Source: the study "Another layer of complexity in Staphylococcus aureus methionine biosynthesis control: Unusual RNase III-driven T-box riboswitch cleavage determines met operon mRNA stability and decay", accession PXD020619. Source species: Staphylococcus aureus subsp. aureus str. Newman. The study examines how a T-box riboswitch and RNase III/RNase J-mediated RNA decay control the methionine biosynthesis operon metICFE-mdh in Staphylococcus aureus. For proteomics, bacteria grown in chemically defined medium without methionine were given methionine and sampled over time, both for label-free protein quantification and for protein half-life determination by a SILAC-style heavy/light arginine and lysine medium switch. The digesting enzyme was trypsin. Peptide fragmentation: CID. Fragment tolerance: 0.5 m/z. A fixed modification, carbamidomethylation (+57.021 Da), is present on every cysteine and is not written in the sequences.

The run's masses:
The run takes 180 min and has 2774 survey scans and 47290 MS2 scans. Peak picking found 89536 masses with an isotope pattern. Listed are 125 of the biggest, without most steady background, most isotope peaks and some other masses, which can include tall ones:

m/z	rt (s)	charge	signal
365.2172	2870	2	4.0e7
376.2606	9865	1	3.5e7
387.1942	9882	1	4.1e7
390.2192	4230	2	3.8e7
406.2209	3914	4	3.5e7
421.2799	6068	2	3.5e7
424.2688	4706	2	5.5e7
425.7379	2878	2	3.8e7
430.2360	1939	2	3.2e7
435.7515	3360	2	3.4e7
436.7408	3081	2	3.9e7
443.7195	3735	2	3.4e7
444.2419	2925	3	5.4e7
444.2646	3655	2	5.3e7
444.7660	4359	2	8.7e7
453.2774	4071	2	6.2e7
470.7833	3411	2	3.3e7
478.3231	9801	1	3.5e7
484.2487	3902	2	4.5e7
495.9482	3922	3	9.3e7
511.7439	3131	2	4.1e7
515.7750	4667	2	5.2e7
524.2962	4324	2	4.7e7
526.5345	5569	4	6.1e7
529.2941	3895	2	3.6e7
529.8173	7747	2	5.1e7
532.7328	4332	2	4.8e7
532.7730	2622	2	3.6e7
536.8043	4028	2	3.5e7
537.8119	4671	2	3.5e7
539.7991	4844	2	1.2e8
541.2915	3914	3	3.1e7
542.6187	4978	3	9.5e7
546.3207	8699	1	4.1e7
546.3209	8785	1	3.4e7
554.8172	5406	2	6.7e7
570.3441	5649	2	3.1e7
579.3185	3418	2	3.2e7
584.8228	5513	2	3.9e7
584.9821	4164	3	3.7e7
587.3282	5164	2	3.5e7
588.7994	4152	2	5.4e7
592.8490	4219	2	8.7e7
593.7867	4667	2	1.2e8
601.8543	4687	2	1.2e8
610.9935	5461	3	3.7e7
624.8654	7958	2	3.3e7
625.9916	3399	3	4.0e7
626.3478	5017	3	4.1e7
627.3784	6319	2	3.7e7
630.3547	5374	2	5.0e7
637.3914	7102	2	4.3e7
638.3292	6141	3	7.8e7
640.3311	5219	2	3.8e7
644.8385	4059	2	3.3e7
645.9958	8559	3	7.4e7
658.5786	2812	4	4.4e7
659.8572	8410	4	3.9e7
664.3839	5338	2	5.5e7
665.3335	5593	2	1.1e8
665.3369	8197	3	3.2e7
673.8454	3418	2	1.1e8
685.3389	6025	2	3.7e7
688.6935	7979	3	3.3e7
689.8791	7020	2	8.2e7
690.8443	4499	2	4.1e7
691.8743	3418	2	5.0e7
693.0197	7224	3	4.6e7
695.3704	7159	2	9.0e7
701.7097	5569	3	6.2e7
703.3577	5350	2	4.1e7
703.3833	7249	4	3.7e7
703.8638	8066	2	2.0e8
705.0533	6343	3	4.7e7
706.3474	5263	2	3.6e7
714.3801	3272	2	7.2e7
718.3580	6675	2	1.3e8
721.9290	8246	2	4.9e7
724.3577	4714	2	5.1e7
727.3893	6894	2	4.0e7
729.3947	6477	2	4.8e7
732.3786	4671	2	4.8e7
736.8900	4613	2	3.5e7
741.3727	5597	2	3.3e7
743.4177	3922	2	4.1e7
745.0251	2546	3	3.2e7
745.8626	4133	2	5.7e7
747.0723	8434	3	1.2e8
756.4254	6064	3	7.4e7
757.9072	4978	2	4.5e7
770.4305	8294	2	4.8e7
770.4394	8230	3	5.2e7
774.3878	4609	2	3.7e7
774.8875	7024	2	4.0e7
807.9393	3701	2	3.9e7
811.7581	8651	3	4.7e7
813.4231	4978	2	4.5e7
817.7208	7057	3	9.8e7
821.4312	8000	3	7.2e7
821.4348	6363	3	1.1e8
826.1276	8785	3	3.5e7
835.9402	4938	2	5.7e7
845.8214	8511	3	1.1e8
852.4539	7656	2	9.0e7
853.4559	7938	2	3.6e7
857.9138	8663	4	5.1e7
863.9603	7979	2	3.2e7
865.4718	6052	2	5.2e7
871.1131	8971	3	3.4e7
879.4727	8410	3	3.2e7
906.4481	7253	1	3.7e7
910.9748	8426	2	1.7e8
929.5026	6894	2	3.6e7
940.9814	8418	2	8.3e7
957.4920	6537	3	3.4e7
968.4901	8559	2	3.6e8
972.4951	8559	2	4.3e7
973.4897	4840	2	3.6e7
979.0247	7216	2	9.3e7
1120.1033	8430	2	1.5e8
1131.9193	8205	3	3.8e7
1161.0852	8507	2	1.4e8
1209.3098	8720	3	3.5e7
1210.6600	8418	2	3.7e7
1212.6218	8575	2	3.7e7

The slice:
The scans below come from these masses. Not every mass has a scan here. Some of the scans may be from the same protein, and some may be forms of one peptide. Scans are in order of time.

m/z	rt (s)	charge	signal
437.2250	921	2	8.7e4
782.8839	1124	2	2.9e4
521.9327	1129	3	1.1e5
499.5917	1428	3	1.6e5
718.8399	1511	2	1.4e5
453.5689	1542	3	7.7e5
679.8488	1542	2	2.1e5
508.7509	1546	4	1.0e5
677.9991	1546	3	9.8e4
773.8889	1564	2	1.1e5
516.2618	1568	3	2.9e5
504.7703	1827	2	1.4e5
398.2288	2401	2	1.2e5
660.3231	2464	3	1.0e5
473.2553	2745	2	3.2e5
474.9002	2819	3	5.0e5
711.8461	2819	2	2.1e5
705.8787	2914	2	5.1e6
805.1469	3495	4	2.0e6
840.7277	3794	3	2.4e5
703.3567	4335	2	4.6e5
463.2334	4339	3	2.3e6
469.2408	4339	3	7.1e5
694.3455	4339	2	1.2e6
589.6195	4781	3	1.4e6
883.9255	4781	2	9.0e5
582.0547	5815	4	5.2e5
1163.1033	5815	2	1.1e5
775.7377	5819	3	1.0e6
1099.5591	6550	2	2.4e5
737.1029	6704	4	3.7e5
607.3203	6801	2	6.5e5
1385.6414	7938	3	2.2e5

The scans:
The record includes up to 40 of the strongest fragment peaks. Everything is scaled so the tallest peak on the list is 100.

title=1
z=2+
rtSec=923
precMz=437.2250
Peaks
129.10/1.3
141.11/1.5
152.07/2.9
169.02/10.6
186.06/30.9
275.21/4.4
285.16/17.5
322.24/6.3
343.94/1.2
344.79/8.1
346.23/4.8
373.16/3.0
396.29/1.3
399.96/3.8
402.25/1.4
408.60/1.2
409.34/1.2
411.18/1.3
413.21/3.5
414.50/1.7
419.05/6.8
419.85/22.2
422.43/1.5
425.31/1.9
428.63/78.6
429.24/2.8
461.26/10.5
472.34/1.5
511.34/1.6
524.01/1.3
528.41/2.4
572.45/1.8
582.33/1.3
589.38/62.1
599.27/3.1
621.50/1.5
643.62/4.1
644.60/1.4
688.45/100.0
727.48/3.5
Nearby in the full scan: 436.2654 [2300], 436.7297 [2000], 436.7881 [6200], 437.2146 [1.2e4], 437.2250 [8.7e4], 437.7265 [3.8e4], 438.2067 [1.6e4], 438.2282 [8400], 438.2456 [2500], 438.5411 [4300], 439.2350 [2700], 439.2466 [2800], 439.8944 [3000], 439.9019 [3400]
Putative peptide: GQVQDAGAK (firm)
Source protein: Iron-sulfur cluster assembly SufBD family protein SAV0846 (SAV0846, Q99VF9)
Explained peaks: 169.02 b2-17, 186.06 b2, 275.21 y3, 285.16 b3, 344.79 y7(2+), 346.23 y4, 413.21 b4, 428.63 parent-18(2+), 461.26 y5, 528.41 b5, 589.38 y6, 599.27 b6, 688.45 y7, 727.48 b8

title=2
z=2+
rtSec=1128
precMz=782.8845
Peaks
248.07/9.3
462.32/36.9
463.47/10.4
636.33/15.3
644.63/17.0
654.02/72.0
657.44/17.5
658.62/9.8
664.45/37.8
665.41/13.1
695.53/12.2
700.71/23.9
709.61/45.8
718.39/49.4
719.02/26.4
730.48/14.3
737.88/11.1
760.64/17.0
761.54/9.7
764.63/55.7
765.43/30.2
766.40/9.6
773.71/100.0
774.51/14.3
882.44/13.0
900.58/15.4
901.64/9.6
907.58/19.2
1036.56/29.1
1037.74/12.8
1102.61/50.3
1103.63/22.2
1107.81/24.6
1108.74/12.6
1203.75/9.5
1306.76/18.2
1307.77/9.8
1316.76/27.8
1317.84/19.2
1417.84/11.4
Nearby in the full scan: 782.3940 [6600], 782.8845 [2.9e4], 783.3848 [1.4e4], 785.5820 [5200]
Putative peptide: KEAQAEKDSDTLTK as its M+1 isotope (good)
Source protein: Uncharacterized protein (NWMN_1631, A0A0H3KH29)
Explained peaks: 462.32 y4, 463.47 y4 13C, 654.02 y12(2+), 657.44 b6, 658.62 b6 13C, 664.45 y6, 665.41 y6 13C, 709.61 b13(2+) or y13-18(2+), 718.39 y13(2+), 773.71 parent-18(2+), 882.44 b8-18, 900.58 b8, 901.64 b8 13C, 907.58 y8, 1036.56 y9, 1037.74 y9 13C, 1102.61 b10, 1103.63 b10 13C, 1107.81 y10, 1108.74 y10 13C, 1203.75 b11, 1306.76 y12, 1307.77 y12 13C, 1316.76 b12, 1317.84 b12 13C, 1417.84 b13

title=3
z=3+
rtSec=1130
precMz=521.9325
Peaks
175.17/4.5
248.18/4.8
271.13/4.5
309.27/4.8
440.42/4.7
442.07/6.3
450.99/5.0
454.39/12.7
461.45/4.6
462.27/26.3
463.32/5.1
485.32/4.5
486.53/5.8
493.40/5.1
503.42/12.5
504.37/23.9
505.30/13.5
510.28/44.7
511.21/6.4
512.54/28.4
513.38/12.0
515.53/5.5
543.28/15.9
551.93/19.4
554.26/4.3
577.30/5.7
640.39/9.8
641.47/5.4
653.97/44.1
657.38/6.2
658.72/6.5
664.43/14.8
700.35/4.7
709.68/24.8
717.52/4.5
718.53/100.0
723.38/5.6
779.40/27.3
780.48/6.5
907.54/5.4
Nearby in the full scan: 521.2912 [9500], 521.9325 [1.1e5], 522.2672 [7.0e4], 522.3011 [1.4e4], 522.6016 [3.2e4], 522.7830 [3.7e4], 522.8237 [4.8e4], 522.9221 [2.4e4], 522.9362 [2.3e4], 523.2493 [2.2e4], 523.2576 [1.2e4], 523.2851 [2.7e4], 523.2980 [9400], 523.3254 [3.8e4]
Putative peptide: KEAQAEKDSDTLTK (firm)
Source protein: Uncharacterized protein (NWMN_1631, A0A0H3KH29)
Explained peaks: 248.18 y2, 450.99 b8(2+), 454.39 y8(2+), 462.27 y4, 463.32 y4 13C, 485.32 b9-18(2+), 510.28 b5-18, 551.93 b10(2+), 554.26 y10(2+), 577.30 y5, 640.39 b6-17, 641.47 b6-17 13C, 653.97 y12(2+), 657.38 b6, 664.43 y6, 700.35 b13-18(2+), 709.68 b13(2+) or y13-18(2+), 718.53 y13(2+), 779.40 y7, 780.48 y7 13C, 907.54 y8

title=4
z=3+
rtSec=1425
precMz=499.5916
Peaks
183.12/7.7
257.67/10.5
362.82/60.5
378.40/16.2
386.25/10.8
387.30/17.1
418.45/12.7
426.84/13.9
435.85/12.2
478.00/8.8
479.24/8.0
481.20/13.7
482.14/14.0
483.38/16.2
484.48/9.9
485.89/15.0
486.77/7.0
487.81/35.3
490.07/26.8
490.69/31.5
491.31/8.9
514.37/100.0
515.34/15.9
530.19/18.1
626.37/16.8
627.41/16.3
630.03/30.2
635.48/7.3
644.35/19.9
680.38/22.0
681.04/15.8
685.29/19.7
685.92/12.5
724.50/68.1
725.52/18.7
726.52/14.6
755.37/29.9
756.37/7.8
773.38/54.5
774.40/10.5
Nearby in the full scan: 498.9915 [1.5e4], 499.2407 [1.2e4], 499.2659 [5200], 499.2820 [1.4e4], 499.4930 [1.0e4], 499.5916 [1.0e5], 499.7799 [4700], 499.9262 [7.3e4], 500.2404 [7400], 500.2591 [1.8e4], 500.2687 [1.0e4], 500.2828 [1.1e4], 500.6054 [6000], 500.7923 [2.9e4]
Putative peptide: HTYQNEPLPNRK (firm)
Source protein: Uncharacterized protein (NWMN_1631, A0A0H3KH29)
Explained peaks: 257.67 y4(2+), 362.82 y6(2+), 378.40 b6-18(2+), 387.30 b6(2+), 418.45 y7-18(2+), 435.85 b7(2+), 483.38 b8-18(2+), 514.37 y4, 515.34 y4 13C, 530.19 b4, 626.37 b5-18, 627.41 y5, 630.03 y10(2+), 644.35 b5, 680.38 y11(2+), 724.50 y6, 725.52 y6 13C, 755.37 b6-18, 773.38 b6, 774.40 b6 13C

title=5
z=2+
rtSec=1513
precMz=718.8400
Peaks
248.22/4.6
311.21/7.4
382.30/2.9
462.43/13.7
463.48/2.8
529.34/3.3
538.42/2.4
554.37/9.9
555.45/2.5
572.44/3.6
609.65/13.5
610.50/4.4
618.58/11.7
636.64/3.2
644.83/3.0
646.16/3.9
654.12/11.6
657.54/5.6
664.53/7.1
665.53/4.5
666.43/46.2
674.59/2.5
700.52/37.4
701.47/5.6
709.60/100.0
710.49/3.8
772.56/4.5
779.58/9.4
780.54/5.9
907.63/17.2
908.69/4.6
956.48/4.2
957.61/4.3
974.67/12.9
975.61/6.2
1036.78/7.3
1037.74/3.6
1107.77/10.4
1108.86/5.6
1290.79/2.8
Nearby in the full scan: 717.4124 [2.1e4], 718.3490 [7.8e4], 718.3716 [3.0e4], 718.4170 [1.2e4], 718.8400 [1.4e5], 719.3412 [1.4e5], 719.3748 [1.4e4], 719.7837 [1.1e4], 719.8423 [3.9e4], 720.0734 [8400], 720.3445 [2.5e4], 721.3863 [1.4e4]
Putative peptide: EAQAEKDSDTLTK as its M+1 isotope (fair)
Source protein: Uncharacterized protein (NWMN_1631, A0A0H3KH29), if the peptide is right
Explained peaks: 248.22 y2, 311.21 b3-18, 382.30 b4-18, 462.43 y4, 463.48 y4 13C, 529.34 b5, 538.42 b10(2+), 554.37 y10(2+), 609.65 y11-18(2+), 618.58 y11(2+), 654.12 y12(2+), 657.54 b6, 664.53 y6, 709.60 parent-18(2+), 772.56 b7, 779.58 y7, 780.54 y7 13C, 907.63 y8, 908.69 y8 13C, 956.48 b9-18, 957.61 b9-17, 974.67 b9, 975.61 b9 13C, 1036.78 y9, 1037.74 y9 13C, 1107.77 y10, 1108.86 y10 13C

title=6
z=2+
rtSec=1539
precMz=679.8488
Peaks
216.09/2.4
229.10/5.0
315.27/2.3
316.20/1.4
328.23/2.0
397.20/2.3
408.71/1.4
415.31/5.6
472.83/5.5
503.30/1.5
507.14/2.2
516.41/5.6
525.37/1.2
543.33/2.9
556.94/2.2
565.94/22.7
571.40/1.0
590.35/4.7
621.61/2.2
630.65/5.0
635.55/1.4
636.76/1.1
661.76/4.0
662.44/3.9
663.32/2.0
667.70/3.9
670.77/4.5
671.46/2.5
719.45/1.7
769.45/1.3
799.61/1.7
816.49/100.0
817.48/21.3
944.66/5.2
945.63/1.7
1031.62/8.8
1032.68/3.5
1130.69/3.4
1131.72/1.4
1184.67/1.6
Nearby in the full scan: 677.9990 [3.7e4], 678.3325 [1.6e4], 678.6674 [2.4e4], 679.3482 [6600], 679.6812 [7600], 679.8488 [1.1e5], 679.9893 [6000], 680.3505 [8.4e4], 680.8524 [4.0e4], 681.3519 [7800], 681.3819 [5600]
Putative peptide: VEVSKPESQAER (firm)
Source protein: Uncharacterized protein (NWMN_1631, A0A0H3KH29)
Explained peaks: 229.10 b2, 328.23 b3, 397.20 b4-18, 415.31 b4, 472.83 y8(2+), 503.30 y4, 516.41 y9(2+), 525.37 b5-18, 543.33 b5, 556.94 y10-18(2+), 565.94 y10(2+), 590.35 y5, 630.65 y11(2+), 769.45 b7, 816.49 y7, 817.48 y7 13C, 944.66 y8, 945.63 y8 13C, 1031.62 y9, 1032.68 y9 13C, 1130.69 y10, 1131.72 y10 13C, 1184.67 b11

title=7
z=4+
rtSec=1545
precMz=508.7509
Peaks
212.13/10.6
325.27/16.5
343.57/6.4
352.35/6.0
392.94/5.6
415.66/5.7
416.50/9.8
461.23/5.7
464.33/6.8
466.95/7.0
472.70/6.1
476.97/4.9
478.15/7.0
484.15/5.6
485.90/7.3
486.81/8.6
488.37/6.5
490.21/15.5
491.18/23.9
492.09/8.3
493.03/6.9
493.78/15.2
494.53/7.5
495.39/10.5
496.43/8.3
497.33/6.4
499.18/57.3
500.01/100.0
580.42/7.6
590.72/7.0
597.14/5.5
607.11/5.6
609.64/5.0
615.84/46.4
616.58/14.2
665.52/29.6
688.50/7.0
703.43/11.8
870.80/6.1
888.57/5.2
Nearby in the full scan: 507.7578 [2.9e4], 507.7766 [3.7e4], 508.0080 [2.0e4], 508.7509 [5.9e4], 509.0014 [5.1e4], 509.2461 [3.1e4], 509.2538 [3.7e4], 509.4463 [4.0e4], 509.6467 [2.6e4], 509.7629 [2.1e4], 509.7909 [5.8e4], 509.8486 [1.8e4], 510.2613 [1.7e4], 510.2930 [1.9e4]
Putative peptide: KEAQAETDKSAAVSNEEPK (good)
Source protein: Uncharacterized protein (NWMN_1631, A0A0H3KH29)
Explained peaks: 352.35 y6(2+), 615.84 b12(2+), 665.52 b13(2+), 688.50 y13(2+), 703.43 y6

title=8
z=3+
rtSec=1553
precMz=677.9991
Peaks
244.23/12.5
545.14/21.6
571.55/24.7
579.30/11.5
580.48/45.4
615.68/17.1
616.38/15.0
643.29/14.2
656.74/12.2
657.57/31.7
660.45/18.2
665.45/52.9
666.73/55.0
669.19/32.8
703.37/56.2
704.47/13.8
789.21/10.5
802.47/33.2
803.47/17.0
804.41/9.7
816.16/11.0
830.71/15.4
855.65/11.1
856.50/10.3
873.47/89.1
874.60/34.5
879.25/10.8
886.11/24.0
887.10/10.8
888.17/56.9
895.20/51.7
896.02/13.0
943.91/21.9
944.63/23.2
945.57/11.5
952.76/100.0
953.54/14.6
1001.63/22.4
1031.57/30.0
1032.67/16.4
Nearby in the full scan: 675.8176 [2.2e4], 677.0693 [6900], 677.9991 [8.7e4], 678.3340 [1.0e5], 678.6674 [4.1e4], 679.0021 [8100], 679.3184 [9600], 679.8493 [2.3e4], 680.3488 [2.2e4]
Putative peptide: KEAQAETDKSAAVSNEEPK (firm)
Source protein: Uncharacterized protein (NWMN_1631, A0A0H3KH29)
Explained peaks: 244.23 y2, 545.14 b10(2+), 571.55 b11-18(2+) or y11-18(2+), 580.48 y11(2+) or b11(2+), 616.38 y5, 665.45 b13(2+), 703.37 y6, 704.47 y6 13C, 802.47 y7, 803.47 y7 13C, 830.71 b16(2+), 873.47 y8 or b8, 886.11 b17-18(2+), 888.17 y17(2+), 895.20 b17(2+), 944.63 y9, 945.57 y9 13C, 952.76 y18(2+), 1001.63 b9, 1031.57 y10, 1032.67 y10 13C

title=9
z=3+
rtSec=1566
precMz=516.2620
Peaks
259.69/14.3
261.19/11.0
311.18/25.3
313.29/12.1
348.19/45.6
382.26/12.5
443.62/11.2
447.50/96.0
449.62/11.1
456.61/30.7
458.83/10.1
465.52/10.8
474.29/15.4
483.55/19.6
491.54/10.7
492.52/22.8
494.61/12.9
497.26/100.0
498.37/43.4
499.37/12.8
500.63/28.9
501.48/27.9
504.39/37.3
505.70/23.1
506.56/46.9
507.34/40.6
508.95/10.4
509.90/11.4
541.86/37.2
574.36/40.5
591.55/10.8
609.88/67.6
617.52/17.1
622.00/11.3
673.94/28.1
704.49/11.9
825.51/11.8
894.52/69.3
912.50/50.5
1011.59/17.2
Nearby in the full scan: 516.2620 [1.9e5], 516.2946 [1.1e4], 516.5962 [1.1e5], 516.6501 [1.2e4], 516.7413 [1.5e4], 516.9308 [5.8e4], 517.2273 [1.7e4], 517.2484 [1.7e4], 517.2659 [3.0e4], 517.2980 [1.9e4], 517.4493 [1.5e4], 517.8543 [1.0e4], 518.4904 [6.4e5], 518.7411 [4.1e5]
Putative peptide: EAQAEADKSVAVSNK (firm)
Source protein: Uncharacterized protein (NWMN_1631, A0A0H3KH29)
Explained peaks: 259.69 y5(2+), 261.19 y2, 348.19 y3, 382.26 b4-18, 447.50 y4, 474.29 y9(2+), 506.56 b10-18(2+), 509.90 y10(2+), 541.86 b11-18(2+), 574.36 y11(2+), 591.55 b12-18(2+), 609.88 y12(2+), 617.52 y6, 673.94 y13(2+), 704.49 y7, 825.51 b8-18, 1011.59 b10-18

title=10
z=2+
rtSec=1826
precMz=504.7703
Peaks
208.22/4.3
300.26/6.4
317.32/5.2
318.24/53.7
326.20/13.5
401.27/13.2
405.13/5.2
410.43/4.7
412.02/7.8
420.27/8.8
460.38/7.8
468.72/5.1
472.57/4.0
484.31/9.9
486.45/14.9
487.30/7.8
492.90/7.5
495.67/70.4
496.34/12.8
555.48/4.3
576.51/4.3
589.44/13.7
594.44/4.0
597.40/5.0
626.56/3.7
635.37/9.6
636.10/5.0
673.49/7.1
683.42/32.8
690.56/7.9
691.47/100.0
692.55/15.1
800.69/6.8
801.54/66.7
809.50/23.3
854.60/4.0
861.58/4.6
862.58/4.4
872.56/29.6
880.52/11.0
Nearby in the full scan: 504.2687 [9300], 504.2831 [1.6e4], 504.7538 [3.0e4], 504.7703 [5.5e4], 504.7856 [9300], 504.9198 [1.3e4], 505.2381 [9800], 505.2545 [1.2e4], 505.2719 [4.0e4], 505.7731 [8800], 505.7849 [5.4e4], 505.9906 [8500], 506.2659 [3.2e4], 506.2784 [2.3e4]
Putative peptide: K[+8.0142]APDVGDYK[+8.0142] (firm)
Source protein: Iron-sulfur cluster assembly SufBD family protein SAV0846 (SAV0846, Q99VF9)
Explained peaks: 208.22 b2, 300.26 y2-18, 318.24 y2, 401.27 y7(2+), 420.27 b4, 495.67 parent-18(2+), 576.51 b6, 589.44 y5, 673.49 b7-18, 691.47 b7, 692.55 b7 13C, 801.54 y7, 872.56 y8

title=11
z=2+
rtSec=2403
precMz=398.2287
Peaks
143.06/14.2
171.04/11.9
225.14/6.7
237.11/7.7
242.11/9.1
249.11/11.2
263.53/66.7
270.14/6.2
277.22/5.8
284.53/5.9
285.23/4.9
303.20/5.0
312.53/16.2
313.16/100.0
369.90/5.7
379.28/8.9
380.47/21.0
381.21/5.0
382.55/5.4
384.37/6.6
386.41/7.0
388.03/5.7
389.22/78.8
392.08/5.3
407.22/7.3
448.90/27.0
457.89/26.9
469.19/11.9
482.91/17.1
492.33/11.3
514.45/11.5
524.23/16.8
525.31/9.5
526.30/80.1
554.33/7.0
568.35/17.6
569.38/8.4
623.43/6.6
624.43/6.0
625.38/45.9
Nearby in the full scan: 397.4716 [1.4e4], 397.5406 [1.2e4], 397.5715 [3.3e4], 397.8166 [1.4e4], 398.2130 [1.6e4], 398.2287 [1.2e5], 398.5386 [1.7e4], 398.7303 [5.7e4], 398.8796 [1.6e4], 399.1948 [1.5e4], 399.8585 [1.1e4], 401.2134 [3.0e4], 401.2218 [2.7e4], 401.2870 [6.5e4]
Putative peptide: GIVHFGR[+10.0083] (firm)
Source protein: Iron-sulfur cluster assembly SufBD family protein SAV0846 (SAV0846, Q99VF9)
Explained peaks: 143.06 a2, 171.04 b2, 225.14 y2-17, 242.11 y2, 263.53 y4(2+), 270.14 b3, 313.16 y5(2+), 369.90 y6(2+), 379.28 a4, 407.22 b4, 526.30 y4, 554.33 b5, 625.38 y5

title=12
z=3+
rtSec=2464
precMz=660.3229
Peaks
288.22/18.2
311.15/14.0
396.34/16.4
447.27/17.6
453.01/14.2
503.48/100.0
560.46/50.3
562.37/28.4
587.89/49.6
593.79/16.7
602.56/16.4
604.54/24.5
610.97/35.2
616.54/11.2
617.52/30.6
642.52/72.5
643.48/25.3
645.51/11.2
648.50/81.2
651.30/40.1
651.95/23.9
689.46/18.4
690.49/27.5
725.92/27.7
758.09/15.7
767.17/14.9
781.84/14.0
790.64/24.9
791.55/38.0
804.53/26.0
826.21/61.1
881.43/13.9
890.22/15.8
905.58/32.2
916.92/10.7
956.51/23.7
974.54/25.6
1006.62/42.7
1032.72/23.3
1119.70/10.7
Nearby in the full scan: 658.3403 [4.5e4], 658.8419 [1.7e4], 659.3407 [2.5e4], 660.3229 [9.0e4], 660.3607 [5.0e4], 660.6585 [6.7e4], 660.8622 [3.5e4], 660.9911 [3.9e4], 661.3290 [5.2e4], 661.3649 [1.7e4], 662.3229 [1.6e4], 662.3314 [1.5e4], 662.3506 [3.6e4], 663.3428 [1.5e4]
Putative peptide: EAQAEKDSDTLTKDASAAK (firm)
Source protein: Uncharacterized protein (NWMN_1631, A0A0H3KH29)
Explained peaks: 311.15 b3-18, 396.34 y8(2+), 447.27 y5, 453.01 y9(2+), 503.48 y10(2+), 562.37 y6, 593.79 y17(3+), 604.54 y12(2+), 617.52 y18(3+), 645.51 b12(2+), 690.49 y7, 725.92 y14(2+), 758.09 b14-18(2+), 767.17 b14(2+), 790.64 y15(2+), 791.55 y8, 826.21 y16(2+), 890.22 y17(2+), 956.51 b9-18, 974.54 b9

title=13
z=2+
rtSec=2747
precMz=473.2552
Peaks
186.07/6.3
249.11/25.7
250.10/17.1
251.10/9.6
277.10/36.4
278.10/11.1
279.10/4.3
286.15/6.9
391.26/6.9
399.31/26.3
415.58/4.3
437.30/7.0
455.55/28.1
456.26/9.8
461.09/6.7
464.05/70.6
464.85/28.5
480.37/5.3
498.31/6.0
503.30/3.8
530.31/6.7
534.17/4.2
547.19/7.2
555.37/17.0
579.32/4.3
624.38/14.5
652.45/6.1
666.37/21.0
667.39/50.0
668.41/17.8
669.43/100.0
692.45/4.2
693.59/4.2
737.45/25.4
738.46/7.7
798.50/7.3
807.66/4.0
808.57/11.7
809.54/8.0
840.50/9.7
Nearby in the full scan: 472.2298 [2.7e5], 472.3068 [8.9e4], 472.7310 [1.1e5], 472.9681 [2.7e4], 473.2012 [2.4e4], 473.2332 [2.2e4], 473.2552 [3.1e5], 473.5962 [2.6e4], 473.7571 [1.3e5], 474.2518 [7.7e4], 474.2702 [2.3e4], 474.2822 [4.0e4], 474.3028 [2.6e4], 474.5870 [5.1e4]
Putative peptide: FENGVITR[+10.0083] (firm)
Source protein: Uncharacterized protein (NWMN_1631, A0A0H3KH29)
Explained peaks: 249.11 a2, 277.10 b2, 286.15 y2, 391.26 b3, 399.31 y3, 464.05 parent-18(2+), 480.37 y4-18, 498.31 y4, 530.31 b5-17, 547.19 b5, 555.37 y5, 652.45 y6-17, 669.43 y6, 798.50 y7

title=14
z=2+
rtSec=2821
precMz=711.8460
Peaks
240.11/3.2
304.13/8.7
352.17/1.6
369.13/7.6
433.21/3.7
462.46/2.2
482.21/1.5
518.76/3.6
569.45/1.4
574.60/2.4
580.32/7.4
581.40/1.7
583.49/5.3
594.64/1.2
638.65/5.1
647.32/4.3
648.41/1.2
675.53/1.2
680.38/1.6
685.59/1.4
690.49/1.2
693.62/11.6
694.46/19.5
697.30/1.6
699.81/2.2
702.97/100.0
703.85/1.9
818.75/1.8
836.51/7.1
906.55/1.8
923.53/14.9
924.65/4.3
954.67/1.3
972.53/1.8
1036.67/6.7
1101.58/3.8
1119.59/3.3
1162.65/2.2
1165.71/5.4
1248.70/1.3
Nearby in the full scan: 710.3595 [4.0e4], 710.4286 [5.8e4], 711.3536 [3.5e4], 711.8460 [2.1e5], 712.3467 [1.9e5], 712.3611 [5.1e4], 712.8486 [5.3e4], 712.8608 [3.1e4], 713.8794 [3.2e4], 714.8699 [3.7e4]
Putative peptide: EQELSQKFEER (firm)
Source protein: Uncharacterized protein (NWMN_1631, A0A0H3KH29)
Explained peaks: 240.11 b2-18, 304.13 y2, 369.13 b3-18, 433.21 y3, 462.46 y7(2+), 518.76 y8(2+), 580.32 y4, 581.40 y4 13C, 583.49 y9(2+), 647.32 y10(2+), 702.97 parent-18(2+), 836.51 y6, 923.53 y7, 924.65 y7 13C, 972.53 b8-18, 1036.67 y8, 1101.58 b9-18, 1119.59 b9, 1165.71 y9

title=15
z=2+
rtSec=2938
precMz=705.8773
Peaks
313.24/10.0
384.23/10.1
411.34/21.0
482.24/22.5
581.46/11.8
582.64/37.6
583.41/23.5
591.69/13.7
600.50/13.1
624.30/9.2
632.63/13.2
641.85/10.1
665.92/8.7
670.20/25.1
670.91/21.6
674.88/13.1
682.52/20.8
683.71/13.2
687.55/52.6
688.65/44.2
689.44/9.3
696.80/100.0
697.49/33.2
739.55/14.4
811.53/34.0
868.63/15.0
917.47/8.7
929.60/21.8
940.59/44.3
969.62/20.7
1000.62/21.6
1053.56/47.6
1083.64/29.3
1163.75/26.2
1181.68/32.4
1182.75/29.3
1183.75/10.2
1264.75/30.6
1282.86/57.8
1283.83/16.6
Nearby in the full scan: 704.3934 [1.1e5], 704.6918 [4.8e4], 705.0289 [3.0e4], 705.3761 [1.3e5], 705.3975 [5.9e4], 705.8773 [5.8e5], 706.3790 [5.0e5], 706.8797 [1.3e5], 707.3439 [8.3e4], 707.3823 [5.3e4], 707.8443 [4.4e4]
Putative peptide: KTQLEETVAYTK (firm)
Source protein: Uncharacterized protein (NWMN_1631, A0A0H3KH29)
Explained peaks: 411.34 y3, 482.24 y4, 581.46 y5, 582.64 b10(2+) or y10-18(2+), 591.69 y10(2+), 600.50 b5, 641.85 y11(2+), 682.52 y6, 696.80 parent-18(2+), 811.53 y7, 929.60 b8, 940.59 y8, 1000.62 b9, 1053.56 y9, 1163.75 b10, 1181.68 y10, 1182.75 y10 13C, 1264.75 b11, 1282.86 y11, 1283.83 y11 13C

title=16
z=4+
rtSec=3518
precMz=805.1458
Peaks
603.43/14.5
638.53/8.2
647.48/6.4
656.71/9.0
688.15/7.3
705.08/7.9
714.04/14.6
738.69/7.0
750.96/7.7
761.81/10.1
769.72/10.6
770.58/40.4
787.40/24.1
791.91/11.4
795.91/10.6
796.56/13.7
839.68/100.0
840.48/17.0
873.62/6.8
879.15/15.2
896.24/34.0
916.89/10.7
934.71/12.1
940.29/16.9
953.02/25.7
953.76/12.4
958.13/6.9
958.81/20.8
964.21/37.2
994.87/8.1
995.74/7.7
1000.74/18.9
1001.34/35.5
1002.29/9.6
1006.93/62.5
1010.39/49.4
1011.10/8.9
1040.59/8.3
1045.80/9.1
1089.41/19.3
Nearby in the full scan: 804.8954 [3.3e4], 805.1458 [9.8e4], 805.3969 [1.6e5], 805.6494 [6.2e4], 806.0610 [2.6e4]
Putative peptide: AQQAAIKEEASANNLSDTSQEAQEVQEAKK as its M+1 isotope (fair) / AQQAAIKEEASAN[+0.9840]NLSDTSQEAQEVQEAKK (speculative)
Source protein: Uncharacterized protein (NWMN_1631, A0A0H3KH29), if the peptide is right
Explained peaks for the leading candidate: 603.43 y5, 688.15 y12(2+), 714.04 b14(2+), 738.69 y13(2+), 770.58 b15(2+), 795.91 y14(2+), 839.68 y15(2+), 896.24 y16(2+), 940.29 y26(3+), 953.02 y17(2+), 964.21 y27(3+), 1006.93 y28(3+), 1010.39 y18(2+), 1040.59 b10, 1045.80 y19(2+), 1089.41 y20(2+)

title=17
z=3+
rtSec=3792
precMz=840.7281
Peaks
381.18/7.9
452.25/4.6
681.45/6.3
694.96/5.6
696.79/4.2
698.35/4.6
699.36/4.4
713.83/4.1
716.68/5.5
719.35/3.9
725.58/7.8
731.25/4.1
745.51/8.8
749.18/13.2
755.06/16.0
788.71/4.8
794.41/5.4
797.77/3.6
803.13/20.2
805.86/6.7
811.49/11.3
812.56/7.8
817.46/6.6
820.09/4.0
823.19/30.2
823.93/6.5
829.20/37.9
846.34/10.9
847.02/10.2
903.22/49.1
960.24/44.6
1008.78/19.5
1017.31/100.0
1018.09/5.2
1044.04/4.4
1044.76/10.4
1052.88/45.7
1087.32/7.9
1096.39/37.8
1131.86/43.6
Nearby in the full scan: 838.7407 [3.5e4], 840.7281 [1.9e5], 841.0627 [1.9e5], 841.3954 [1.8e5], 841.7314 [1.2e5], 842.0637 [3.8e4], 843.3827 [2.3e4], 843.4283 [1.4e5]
Putative peptide: EEASANNLSDTSQEAQEIQEAKK (firm)
Source protein: Uncharacterized protein (NWMN_1631, A0A0H3KH29)
Explained peaks: 694.96 y12(2+), 731.25 y20(3+), 745.51 y13(2+), 755.06 y21(3+), 803.13 y14(2+), 811.49 b8-18, 829.20 b8 or b16-18(2+), 846.34 y15(2+), 903.22 y16(2+) or b17(2+), 960.24 y17(2+), 1017.31 y18(2+), 1044.76 y9, 1052.88 y19(2+), 1096.39 y20(2+), 1131.86 y21(2+)

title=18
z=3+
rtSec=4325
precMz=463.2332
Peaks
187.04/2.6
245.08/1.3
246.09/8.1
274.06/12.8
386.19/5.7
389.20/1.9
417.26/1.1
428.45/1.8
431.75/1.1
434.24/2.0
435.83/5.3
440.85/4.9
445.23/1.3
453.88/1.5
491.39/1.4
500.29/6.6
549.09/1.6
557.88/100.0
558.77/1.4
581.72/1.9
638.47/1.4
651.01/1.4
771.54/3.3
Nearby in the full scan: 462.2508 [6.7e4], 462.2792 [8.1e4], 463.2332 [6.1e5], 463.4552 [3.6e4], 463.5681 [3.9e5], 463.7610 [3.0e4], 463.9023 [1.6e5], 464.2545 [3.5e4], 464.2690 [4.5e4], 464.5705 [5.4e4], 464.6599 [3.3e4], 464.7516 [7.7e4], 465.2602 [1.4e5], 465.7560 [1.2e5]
Putative peptide: SWDEVPEEIKR (firm)
Source protein: Iron-sulfur cluster assembly SufBD family protein SAV0846 (SAV0846, Q99VF9)
Explained peaks: 246.09 a2, 274.06 b2, 386.19 y6(2+), 434.24 y10(3+), 435.83 y7(2+), 557.88 y9(2+), 771.54 y6

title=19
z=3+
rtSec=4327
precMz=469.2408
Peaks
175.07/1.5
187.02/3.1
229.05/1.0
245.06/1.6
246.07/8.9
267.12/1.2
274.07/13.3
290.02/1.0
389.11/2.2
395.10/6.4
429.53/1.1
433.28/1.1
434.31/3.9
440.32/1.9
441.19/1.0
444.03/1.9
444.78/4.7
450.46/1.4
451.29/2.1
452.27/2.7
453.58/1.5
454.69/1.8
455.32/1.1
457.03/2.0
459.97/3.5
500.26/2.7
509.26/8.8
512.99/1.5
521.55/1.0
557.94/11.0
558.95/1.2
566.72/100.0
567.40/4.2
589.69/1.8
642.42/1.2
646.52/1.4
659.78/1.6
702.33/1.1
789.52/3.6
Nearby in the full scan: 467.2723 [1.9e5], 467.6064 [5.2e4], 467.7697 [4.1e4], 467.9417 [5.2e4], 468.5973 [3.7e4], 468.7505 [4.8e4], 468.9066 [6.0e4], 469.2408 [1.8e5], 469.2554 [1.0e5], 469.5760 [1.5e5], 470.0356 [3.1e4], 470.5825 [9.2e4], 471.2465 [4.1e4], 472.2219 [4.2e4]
Compared with scan 18, the neutral mass is about 18.02 Da heavier. Recurring here: scan 18's b2. Shifted by that mass, divided by the ion's charge: that scan's y6 to 789.52, y6(2+) to 395.10, y7(2+) to 444.78, y9(2+) to 566.72.
Putative peptide: SWDEVPEEIK[+8.0142]R[+10.0083] (firm)
Source protein: Iron-sulfur cluster assembly SufBD family protein SAV0846 (SAV0846, Q99VF9)
Explained peaks: 246.07 a2, 274.07 b2, 389.11 b3, 395.10 y6(2+), 434.31 y3, 444.78 y7(2+), 509.26 y8(2+), 557.94 y9-18(2+), 566.72 y9(2+), 789.52 y6

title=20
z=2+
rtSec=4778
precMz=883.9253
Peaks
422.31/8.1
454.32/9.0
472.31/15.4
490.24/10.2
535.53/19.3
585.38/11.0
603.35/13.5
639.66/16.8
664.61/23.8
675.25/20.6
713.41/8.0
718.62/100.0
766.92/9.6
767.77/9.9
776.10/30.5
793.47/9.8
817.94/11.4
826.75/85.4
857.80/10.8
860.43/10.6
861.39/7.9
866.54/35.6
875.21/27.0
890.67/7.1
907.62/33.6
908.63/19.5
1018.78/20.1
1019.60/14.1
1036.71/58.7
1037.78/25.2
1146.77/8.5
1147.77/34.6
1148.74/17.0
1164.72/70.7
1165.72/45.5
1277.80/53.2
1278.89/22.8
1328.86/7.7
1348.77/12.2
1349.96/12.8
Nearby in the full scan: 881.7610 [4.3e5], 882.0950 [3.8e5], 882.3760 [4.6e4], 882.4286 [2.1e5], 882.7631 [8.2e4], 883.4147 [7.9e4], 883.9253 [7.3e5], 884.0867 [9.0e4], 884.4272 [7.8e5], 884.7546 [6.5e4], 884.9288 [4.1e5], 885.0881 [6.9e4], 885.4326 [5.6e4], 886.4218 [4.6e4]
Putative peptide: DTDSALQENEELFKK (firm)
Source protein: Iron-sulfur cluster assembly SufBD family protein SAV0846 (SAV0846, Q99VF9)
Explained peaks: 422.31 y3, 454.32 y7(2+), 472.31 b5-18, 490.24 b5, 535.53 y4, 585.38 b6-18, 603.35 b6, 639.66 y10(2+), 664.61 y5, 675.25 y11(2+), 713.41 b7-18, 718.62 y12(2+), 776.10 y13(2+), 793.47 y6, 826.75 y14(2+), 860.43 b8, 875.21 parent-18(2+), 890.67 y7-17, 907.62 y7, 908.63 y7 13C, 1036.71 y8, 1037.78 y8 13C, 1146.77 y9-18, 1164.72 y9, 1165.72 y9 13C, 1277.80 y10, 1278.89 y10 13C, 1328.86 b12-17, 1348.77 y11, 1349.96 y11 13C

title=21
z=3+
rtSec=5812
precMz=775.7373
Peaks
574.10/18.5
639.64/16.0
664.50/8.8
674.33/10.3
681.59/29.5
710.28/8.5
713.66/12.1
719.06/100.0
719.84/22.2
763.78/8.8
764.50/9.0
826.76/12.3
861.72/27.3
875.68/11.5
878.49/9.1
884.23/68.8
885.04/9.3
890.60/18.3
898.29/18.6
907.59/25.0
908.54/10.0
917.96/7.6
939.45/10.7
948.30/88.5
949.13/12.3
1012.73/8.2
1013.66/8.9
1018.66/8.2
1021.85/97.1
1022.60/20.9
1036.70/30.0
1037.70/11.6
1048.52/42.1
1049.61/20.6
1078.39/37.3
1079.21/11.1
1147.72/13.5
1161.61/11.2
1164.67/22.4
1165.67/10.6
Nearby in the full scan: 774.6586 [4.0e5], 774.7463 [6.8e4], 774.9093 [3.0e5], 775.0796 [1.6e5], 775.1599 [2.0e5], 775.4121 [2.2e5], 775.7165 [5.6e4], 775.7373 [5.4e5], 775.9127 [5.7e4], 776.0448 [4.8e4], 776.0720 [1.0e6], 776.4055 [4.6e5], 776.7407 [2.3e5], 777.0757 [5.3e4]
Against scan 20, this peptide measures about 558.35 Da heavier. Recurring here: that scan's y5, y7, y8, y9, y10(2+) and y14(2+). Moved by the same mass: that scan's b5 to 1048.52 (b10 here), b6 to 1161.61 (b11 here).
Putative peptide: GIIFKDTDSALQENEELFKK (firm)
Source protein: Iron-sulfur cluster assembly SufBD family protein SAV0846 (SAV0846, Q99VF9)
Explained peaks: 639.64 y10(2+), 664.50 y5, 674.33 b6, 681.59 y17(3+), 826.76 y14(2+), 884.23 y15(2+), 890.60 b8, 907.59 y7, 908.54 y7 13C, 948.30 y16(2+), 1018.66 y8-18, 1021.85 y17(2+), 1036.70 y8, 1037.70 y8 13C, 1048.52 b10, 1049.61 b10 13C, 1078.39 y18(2+), 1147.72 y9-17, 1161.61 b11, 1164.67 y9, 1165.67 y9 13C

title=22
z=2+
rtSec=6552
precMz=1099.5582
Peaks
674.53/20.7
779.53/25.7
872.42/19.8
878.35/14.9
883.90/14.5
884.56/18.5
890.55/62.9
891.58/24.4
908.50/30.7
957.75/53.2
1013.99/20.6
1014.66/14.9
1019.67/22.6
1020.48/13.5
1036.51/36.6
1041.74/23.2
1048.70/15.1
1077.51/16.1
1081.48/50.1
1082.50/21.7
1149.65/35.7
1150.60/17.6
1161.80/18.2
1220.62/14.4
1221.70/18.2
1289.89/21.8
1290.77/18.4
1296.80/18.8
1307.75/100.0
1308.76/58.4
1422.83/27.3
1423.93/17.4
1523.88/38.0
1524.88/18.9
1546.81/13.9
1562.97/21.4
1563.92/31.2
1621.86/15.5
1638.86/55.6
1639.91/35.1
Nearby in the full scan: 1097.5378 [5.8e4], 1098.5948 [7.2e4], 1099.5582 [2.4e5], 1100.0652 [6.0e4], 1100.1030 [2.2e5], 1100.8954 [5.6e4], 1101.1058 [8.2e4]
Putative peptide: GIIFKDTDSALQENEELFK as its M+1 isotope (firm)
Source protein: Iron-sulfur cluster assembly SufBD family protein SAV0846 (SAV0846, Q99VF9)
Explained peaks: 674.53 b6, 779.53 y6, 872.42 b8-18, 890.55 b8, 891.58 b8 13C, 908.50 y7, 957.75 y16(2+), 1036.51 y8, 1048.70 b10, 1149.65 y9, 1150.60 y9 13C, 1161.80 b11, 1220.62 y10, 1289.89 b12, 1307.75 y11, 1308.76 y11 13C, 1422.83 y12, 1423.93 y12 13C, 1523.88 y13, 1524.88 y13 13C, 1621.86 y14-17, 1638.86 y14, 1639.91 y14 13C

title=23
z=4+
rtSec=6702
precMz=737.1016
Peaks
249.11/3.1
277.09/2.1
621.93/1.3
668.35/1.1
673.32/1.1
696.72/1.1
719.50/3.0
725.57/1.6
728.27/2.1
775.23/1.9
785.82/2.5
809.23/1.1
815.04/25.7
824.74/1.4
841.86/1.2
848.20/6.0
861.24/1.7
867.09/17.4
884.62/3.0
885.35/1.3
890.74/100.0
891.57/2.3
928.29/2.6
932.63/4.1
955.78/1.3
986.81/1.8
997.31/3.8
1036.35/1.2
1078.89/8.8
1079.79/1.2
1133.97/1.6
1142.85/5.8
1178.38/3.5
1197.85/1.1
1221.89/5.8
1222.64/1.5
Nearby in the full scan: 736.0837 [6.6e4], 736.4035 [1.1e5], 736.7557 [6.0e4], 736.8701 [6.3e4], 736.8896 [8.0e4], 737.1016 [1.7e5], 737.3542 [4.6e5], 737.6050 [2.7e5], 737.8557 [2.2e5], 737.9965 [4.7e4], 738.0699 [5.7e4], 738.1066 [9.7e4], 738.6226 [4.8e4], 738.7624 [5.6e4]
Putative peptide: YLAGVSAQYESEVVYHNMEKELEEK (firm)
Source protein: Iron-sulfur cluster assembly SufBD family protein SAV0846 (SAV0846, Q99VF9)
Explained peaks: 249.11 a2, 277.09 b2, 719.50 y17(3+), 785.82 y19(3+), 815.04 y20(3+), 867.09 y22(3+), 890.74 y23(3+) or b23(3+), 932.63 y15(2+), 997.31 y16(2+), 1078.89 y17(2+), 1142.85 y18(2+), 1178.38 y19(2+), 1221.89 y20(2+)

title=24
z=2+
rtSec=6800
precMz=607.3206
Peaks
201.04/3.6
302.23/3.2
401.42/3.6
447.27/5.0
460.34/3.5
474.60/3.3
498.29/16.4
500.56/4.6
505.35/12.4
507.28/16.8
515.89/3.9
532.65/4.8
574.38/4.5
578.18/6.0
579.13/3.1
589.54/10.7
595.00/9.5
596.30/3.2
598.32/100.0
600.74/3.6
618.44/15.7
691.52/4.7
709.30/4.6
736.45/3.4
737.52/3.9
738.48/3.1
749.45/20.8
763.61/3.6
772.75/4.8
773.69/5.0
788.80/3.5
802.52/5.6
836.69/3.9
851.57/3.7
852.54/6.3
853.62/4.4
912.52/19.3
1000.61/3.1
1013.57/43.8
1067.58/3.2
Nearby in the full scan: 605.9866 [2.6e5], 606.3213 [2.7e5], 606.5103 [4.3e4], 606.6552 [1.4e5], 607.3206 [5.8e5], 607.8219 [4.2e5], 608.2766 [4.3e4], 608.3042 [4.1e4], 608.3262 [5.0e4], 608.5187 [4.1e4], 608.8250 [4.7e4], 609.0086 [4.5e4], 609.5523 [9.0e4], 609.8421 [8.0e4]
Putative peptide: SLTYMLNMLK (firm)
Source protein: Uncharacterized protein (NWMN_2209, A0A0H3KEM7)
Explained peaks: 201.04 b2, 302.23 b3, 447.27 b4-18, 498.29 y8-18(2+), 505.35 y4, 507.28 y8(2+), 596.30 b5, 598.32 parent-18(2+), 618.44 y5, 691.52 b6-18, 709.30 b6, 749.45 y6, 912.52 y7, 1013.57 y8, 1067.58 b9

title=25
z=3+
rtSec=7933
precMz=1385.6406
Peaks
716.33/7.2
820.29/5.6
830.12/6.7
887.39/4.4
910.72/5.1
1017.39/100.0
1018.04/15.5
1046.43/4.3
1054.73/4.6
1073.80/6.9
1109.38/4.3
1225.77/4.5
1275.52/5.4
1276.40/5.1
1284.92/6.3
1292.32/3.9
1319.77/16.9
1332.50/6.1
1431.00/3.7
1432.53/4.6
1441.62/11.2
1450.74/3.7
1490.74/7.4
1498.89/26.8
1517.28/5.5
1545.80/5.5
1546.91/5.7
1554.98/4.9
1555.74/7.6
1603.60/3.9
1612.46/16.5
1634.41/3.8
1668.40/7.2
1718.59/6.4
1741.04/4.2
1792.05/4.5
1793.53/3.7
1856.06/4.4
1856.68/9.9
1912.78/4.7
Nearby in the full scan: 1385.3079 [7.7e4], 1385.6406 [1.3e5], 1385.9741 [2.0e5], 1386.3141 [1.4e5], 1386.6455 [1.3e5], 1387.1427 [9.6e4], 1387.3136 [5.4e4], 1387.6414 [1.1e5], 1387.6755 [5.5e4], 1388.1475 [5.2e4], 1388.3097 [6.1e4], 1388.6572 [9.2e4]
Putative peptide: SNIECDTLILDNESTSDTIPYNEVFN[+0.9840]DQISLEHEAK (tentative) / SNIECDTLILDNESTSDTIPYN[+0.9840]EVFNDQISLEHEAK (speculative) / SNIECDTLILDNESTSDTIPYNEVFNDQ[+0.9840]ISLEHEAK (speculative)
Source protein: Iron-sulfur cluster assembly SufBD family protein SAV0846 (SAV0846, Q99VF9), if the peptide is right
Explained peaks for the leading candidate: 820.29 b7, 887.39 y15(2+), 1017.39 y17(2+), 1046.43 b9, 1225.77 y21(2+), 1319.77 y23(2+), 1441.62 y25(2+), 1498.89 y26(2+), 1668.40 y29(2+), 1856.68 y32(2+)

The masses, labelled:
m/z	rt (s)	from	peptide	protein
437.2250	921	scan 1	GQVQDAGAK	SAV0846
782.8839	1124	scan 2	KEAQAEKDSDTLTK as its M+1 isotope	Uncharacterized protein (A0A0H3KH29)
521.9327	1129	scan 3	KEAQAEKDSDTLTK	Uncharacterized protein (A0A0H3KH29)
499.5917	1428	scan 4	HTYQNEPLPNRK	Uncharacterized protein (A0A0H3KH29)
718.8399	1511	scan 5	EAQAEKDSDTLTK as its M+1 isotope (uncertain)	Uncharacterized protein (A0A0H3KH29), if the peptide is right
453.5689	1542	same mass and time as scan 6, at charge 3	VEVSKPESQAER	Uncharacterized protein (A0A0H3KH29)
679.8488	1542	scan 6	VEVSKPESQAER	Uncharacterized protein (A0A0H3KH29)
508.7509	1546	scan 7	KEAQAETDKSAAVSNEEPK	Uncharacterized protein (A0A0H3KH29)
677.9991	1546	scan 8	KEAQAETDKSAAVSNEEPK	Uncharacterized protein (A0A0H3KH29)
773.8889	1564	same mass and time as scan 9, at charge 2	EAQAEADKSVAVSNK	Uncharacterized protein (A0A0H3KH29)
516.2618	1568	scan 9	EAQAEADKSVAVSNK	Uncharacterized protein (A0A0H3KH29)
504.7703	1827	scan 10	K[+8.0142]APDVGDYK[+8.0142]	SAV0846
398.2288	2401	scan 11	GIVHFGR[+10.0083]	SAV0846
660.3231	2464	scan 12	EAQAEKDSDTLTKDASAAK	Uncharacterized protein (A0A0H3KH29)
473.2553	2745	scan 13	FENGVITR[+10.0083]	Uncharacterized protein (A0A0H3KH29)
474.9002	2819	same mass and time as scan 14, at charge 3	EQELSQKFEER	Uncharacterized protein (A0A0H3KH29)
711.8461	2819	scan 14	EQELSQKFEER	Uncharacterized protein (A0A0H3KH29)
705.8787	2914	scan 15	KTQLEETVAYTK	Uncharacterized protein (A0A0H3KH29)
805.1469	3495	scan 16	AQQAAIKEEASANNLSDTSQEAQEVQEAKK as its M+1 isotope (uncertain)	Uncharacterized protein (A0A0H3KH29), if the peptide is right
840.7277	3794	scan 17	EEASANNLSDTSQEAQEIQEAKK	Uncharacterized protein (A0A0H3KH29)
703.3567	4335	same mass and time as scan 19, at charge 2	SWDEVPEEIK[+8.0142]R[+10.0083]	SAV0846
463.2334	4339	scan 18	SWDEVPEEIKR	SAV0846
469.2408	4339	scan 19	SWDEVPEEIK[+8.0142]R[+10.0083]	SAV0846
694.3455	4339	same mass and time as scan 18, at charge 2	SWDEVPEEIKR	SAV0846
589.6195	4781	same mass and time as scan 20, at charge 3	DTDSALQENEELFKK	SAV0846
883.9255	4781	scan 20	DTDSALQENEELFKK	SAV0846
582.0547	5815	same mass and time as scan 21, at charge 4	GIIFKDTDSALQENEELFKK	SAV0846
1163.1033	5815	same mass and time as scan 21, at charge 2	GIIFKDTDSALQENEELFKK	SAV0846
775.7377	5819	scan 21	GIIFKDTDSALQENEELFKK	SAV0846
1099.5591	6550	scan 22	GIIFKDTDSALQENEELFK as its M+1 isotope	SAV0846
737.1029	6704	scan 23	YLAGVSAQYESEVVYHNMEKELEEK	SAV0846
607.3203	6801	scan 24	SLTYMLNMLK	Uncharacterized protein (A0A0H3KEM7)
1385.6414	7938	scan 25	SNIECDTLILDNESTSDTIPYNEVFN[+0.9840]DQISLEHEAK (only a guess)	SAV0846, if the peptide is right

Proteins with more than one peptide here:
- Scans 1, 10, 11, 18, 19, 20, 21, 22 and 23: 8 peptides of Iron-sulfur cluster assembly SufBD family protein SAV0846 (SAV0846, Q99VF9). These scans cover residues 4-12, 91-101, 115-159, 322-330 and 358-364 of its 465 residues. Scan 25 may belong here too.
- Scans 2, 3, 4, 6, 7, 8, 9, 12, 13, 14, 15 and 17: 10 peptides of Uncharacterized protein (NWMN_1631, A0A0H3KH29). These scans cover residues 15-26, 61-83, 132-146, 162-202, 290-321 and 391-398 of its 505 residues. Scans 5 and 16 may belong here too.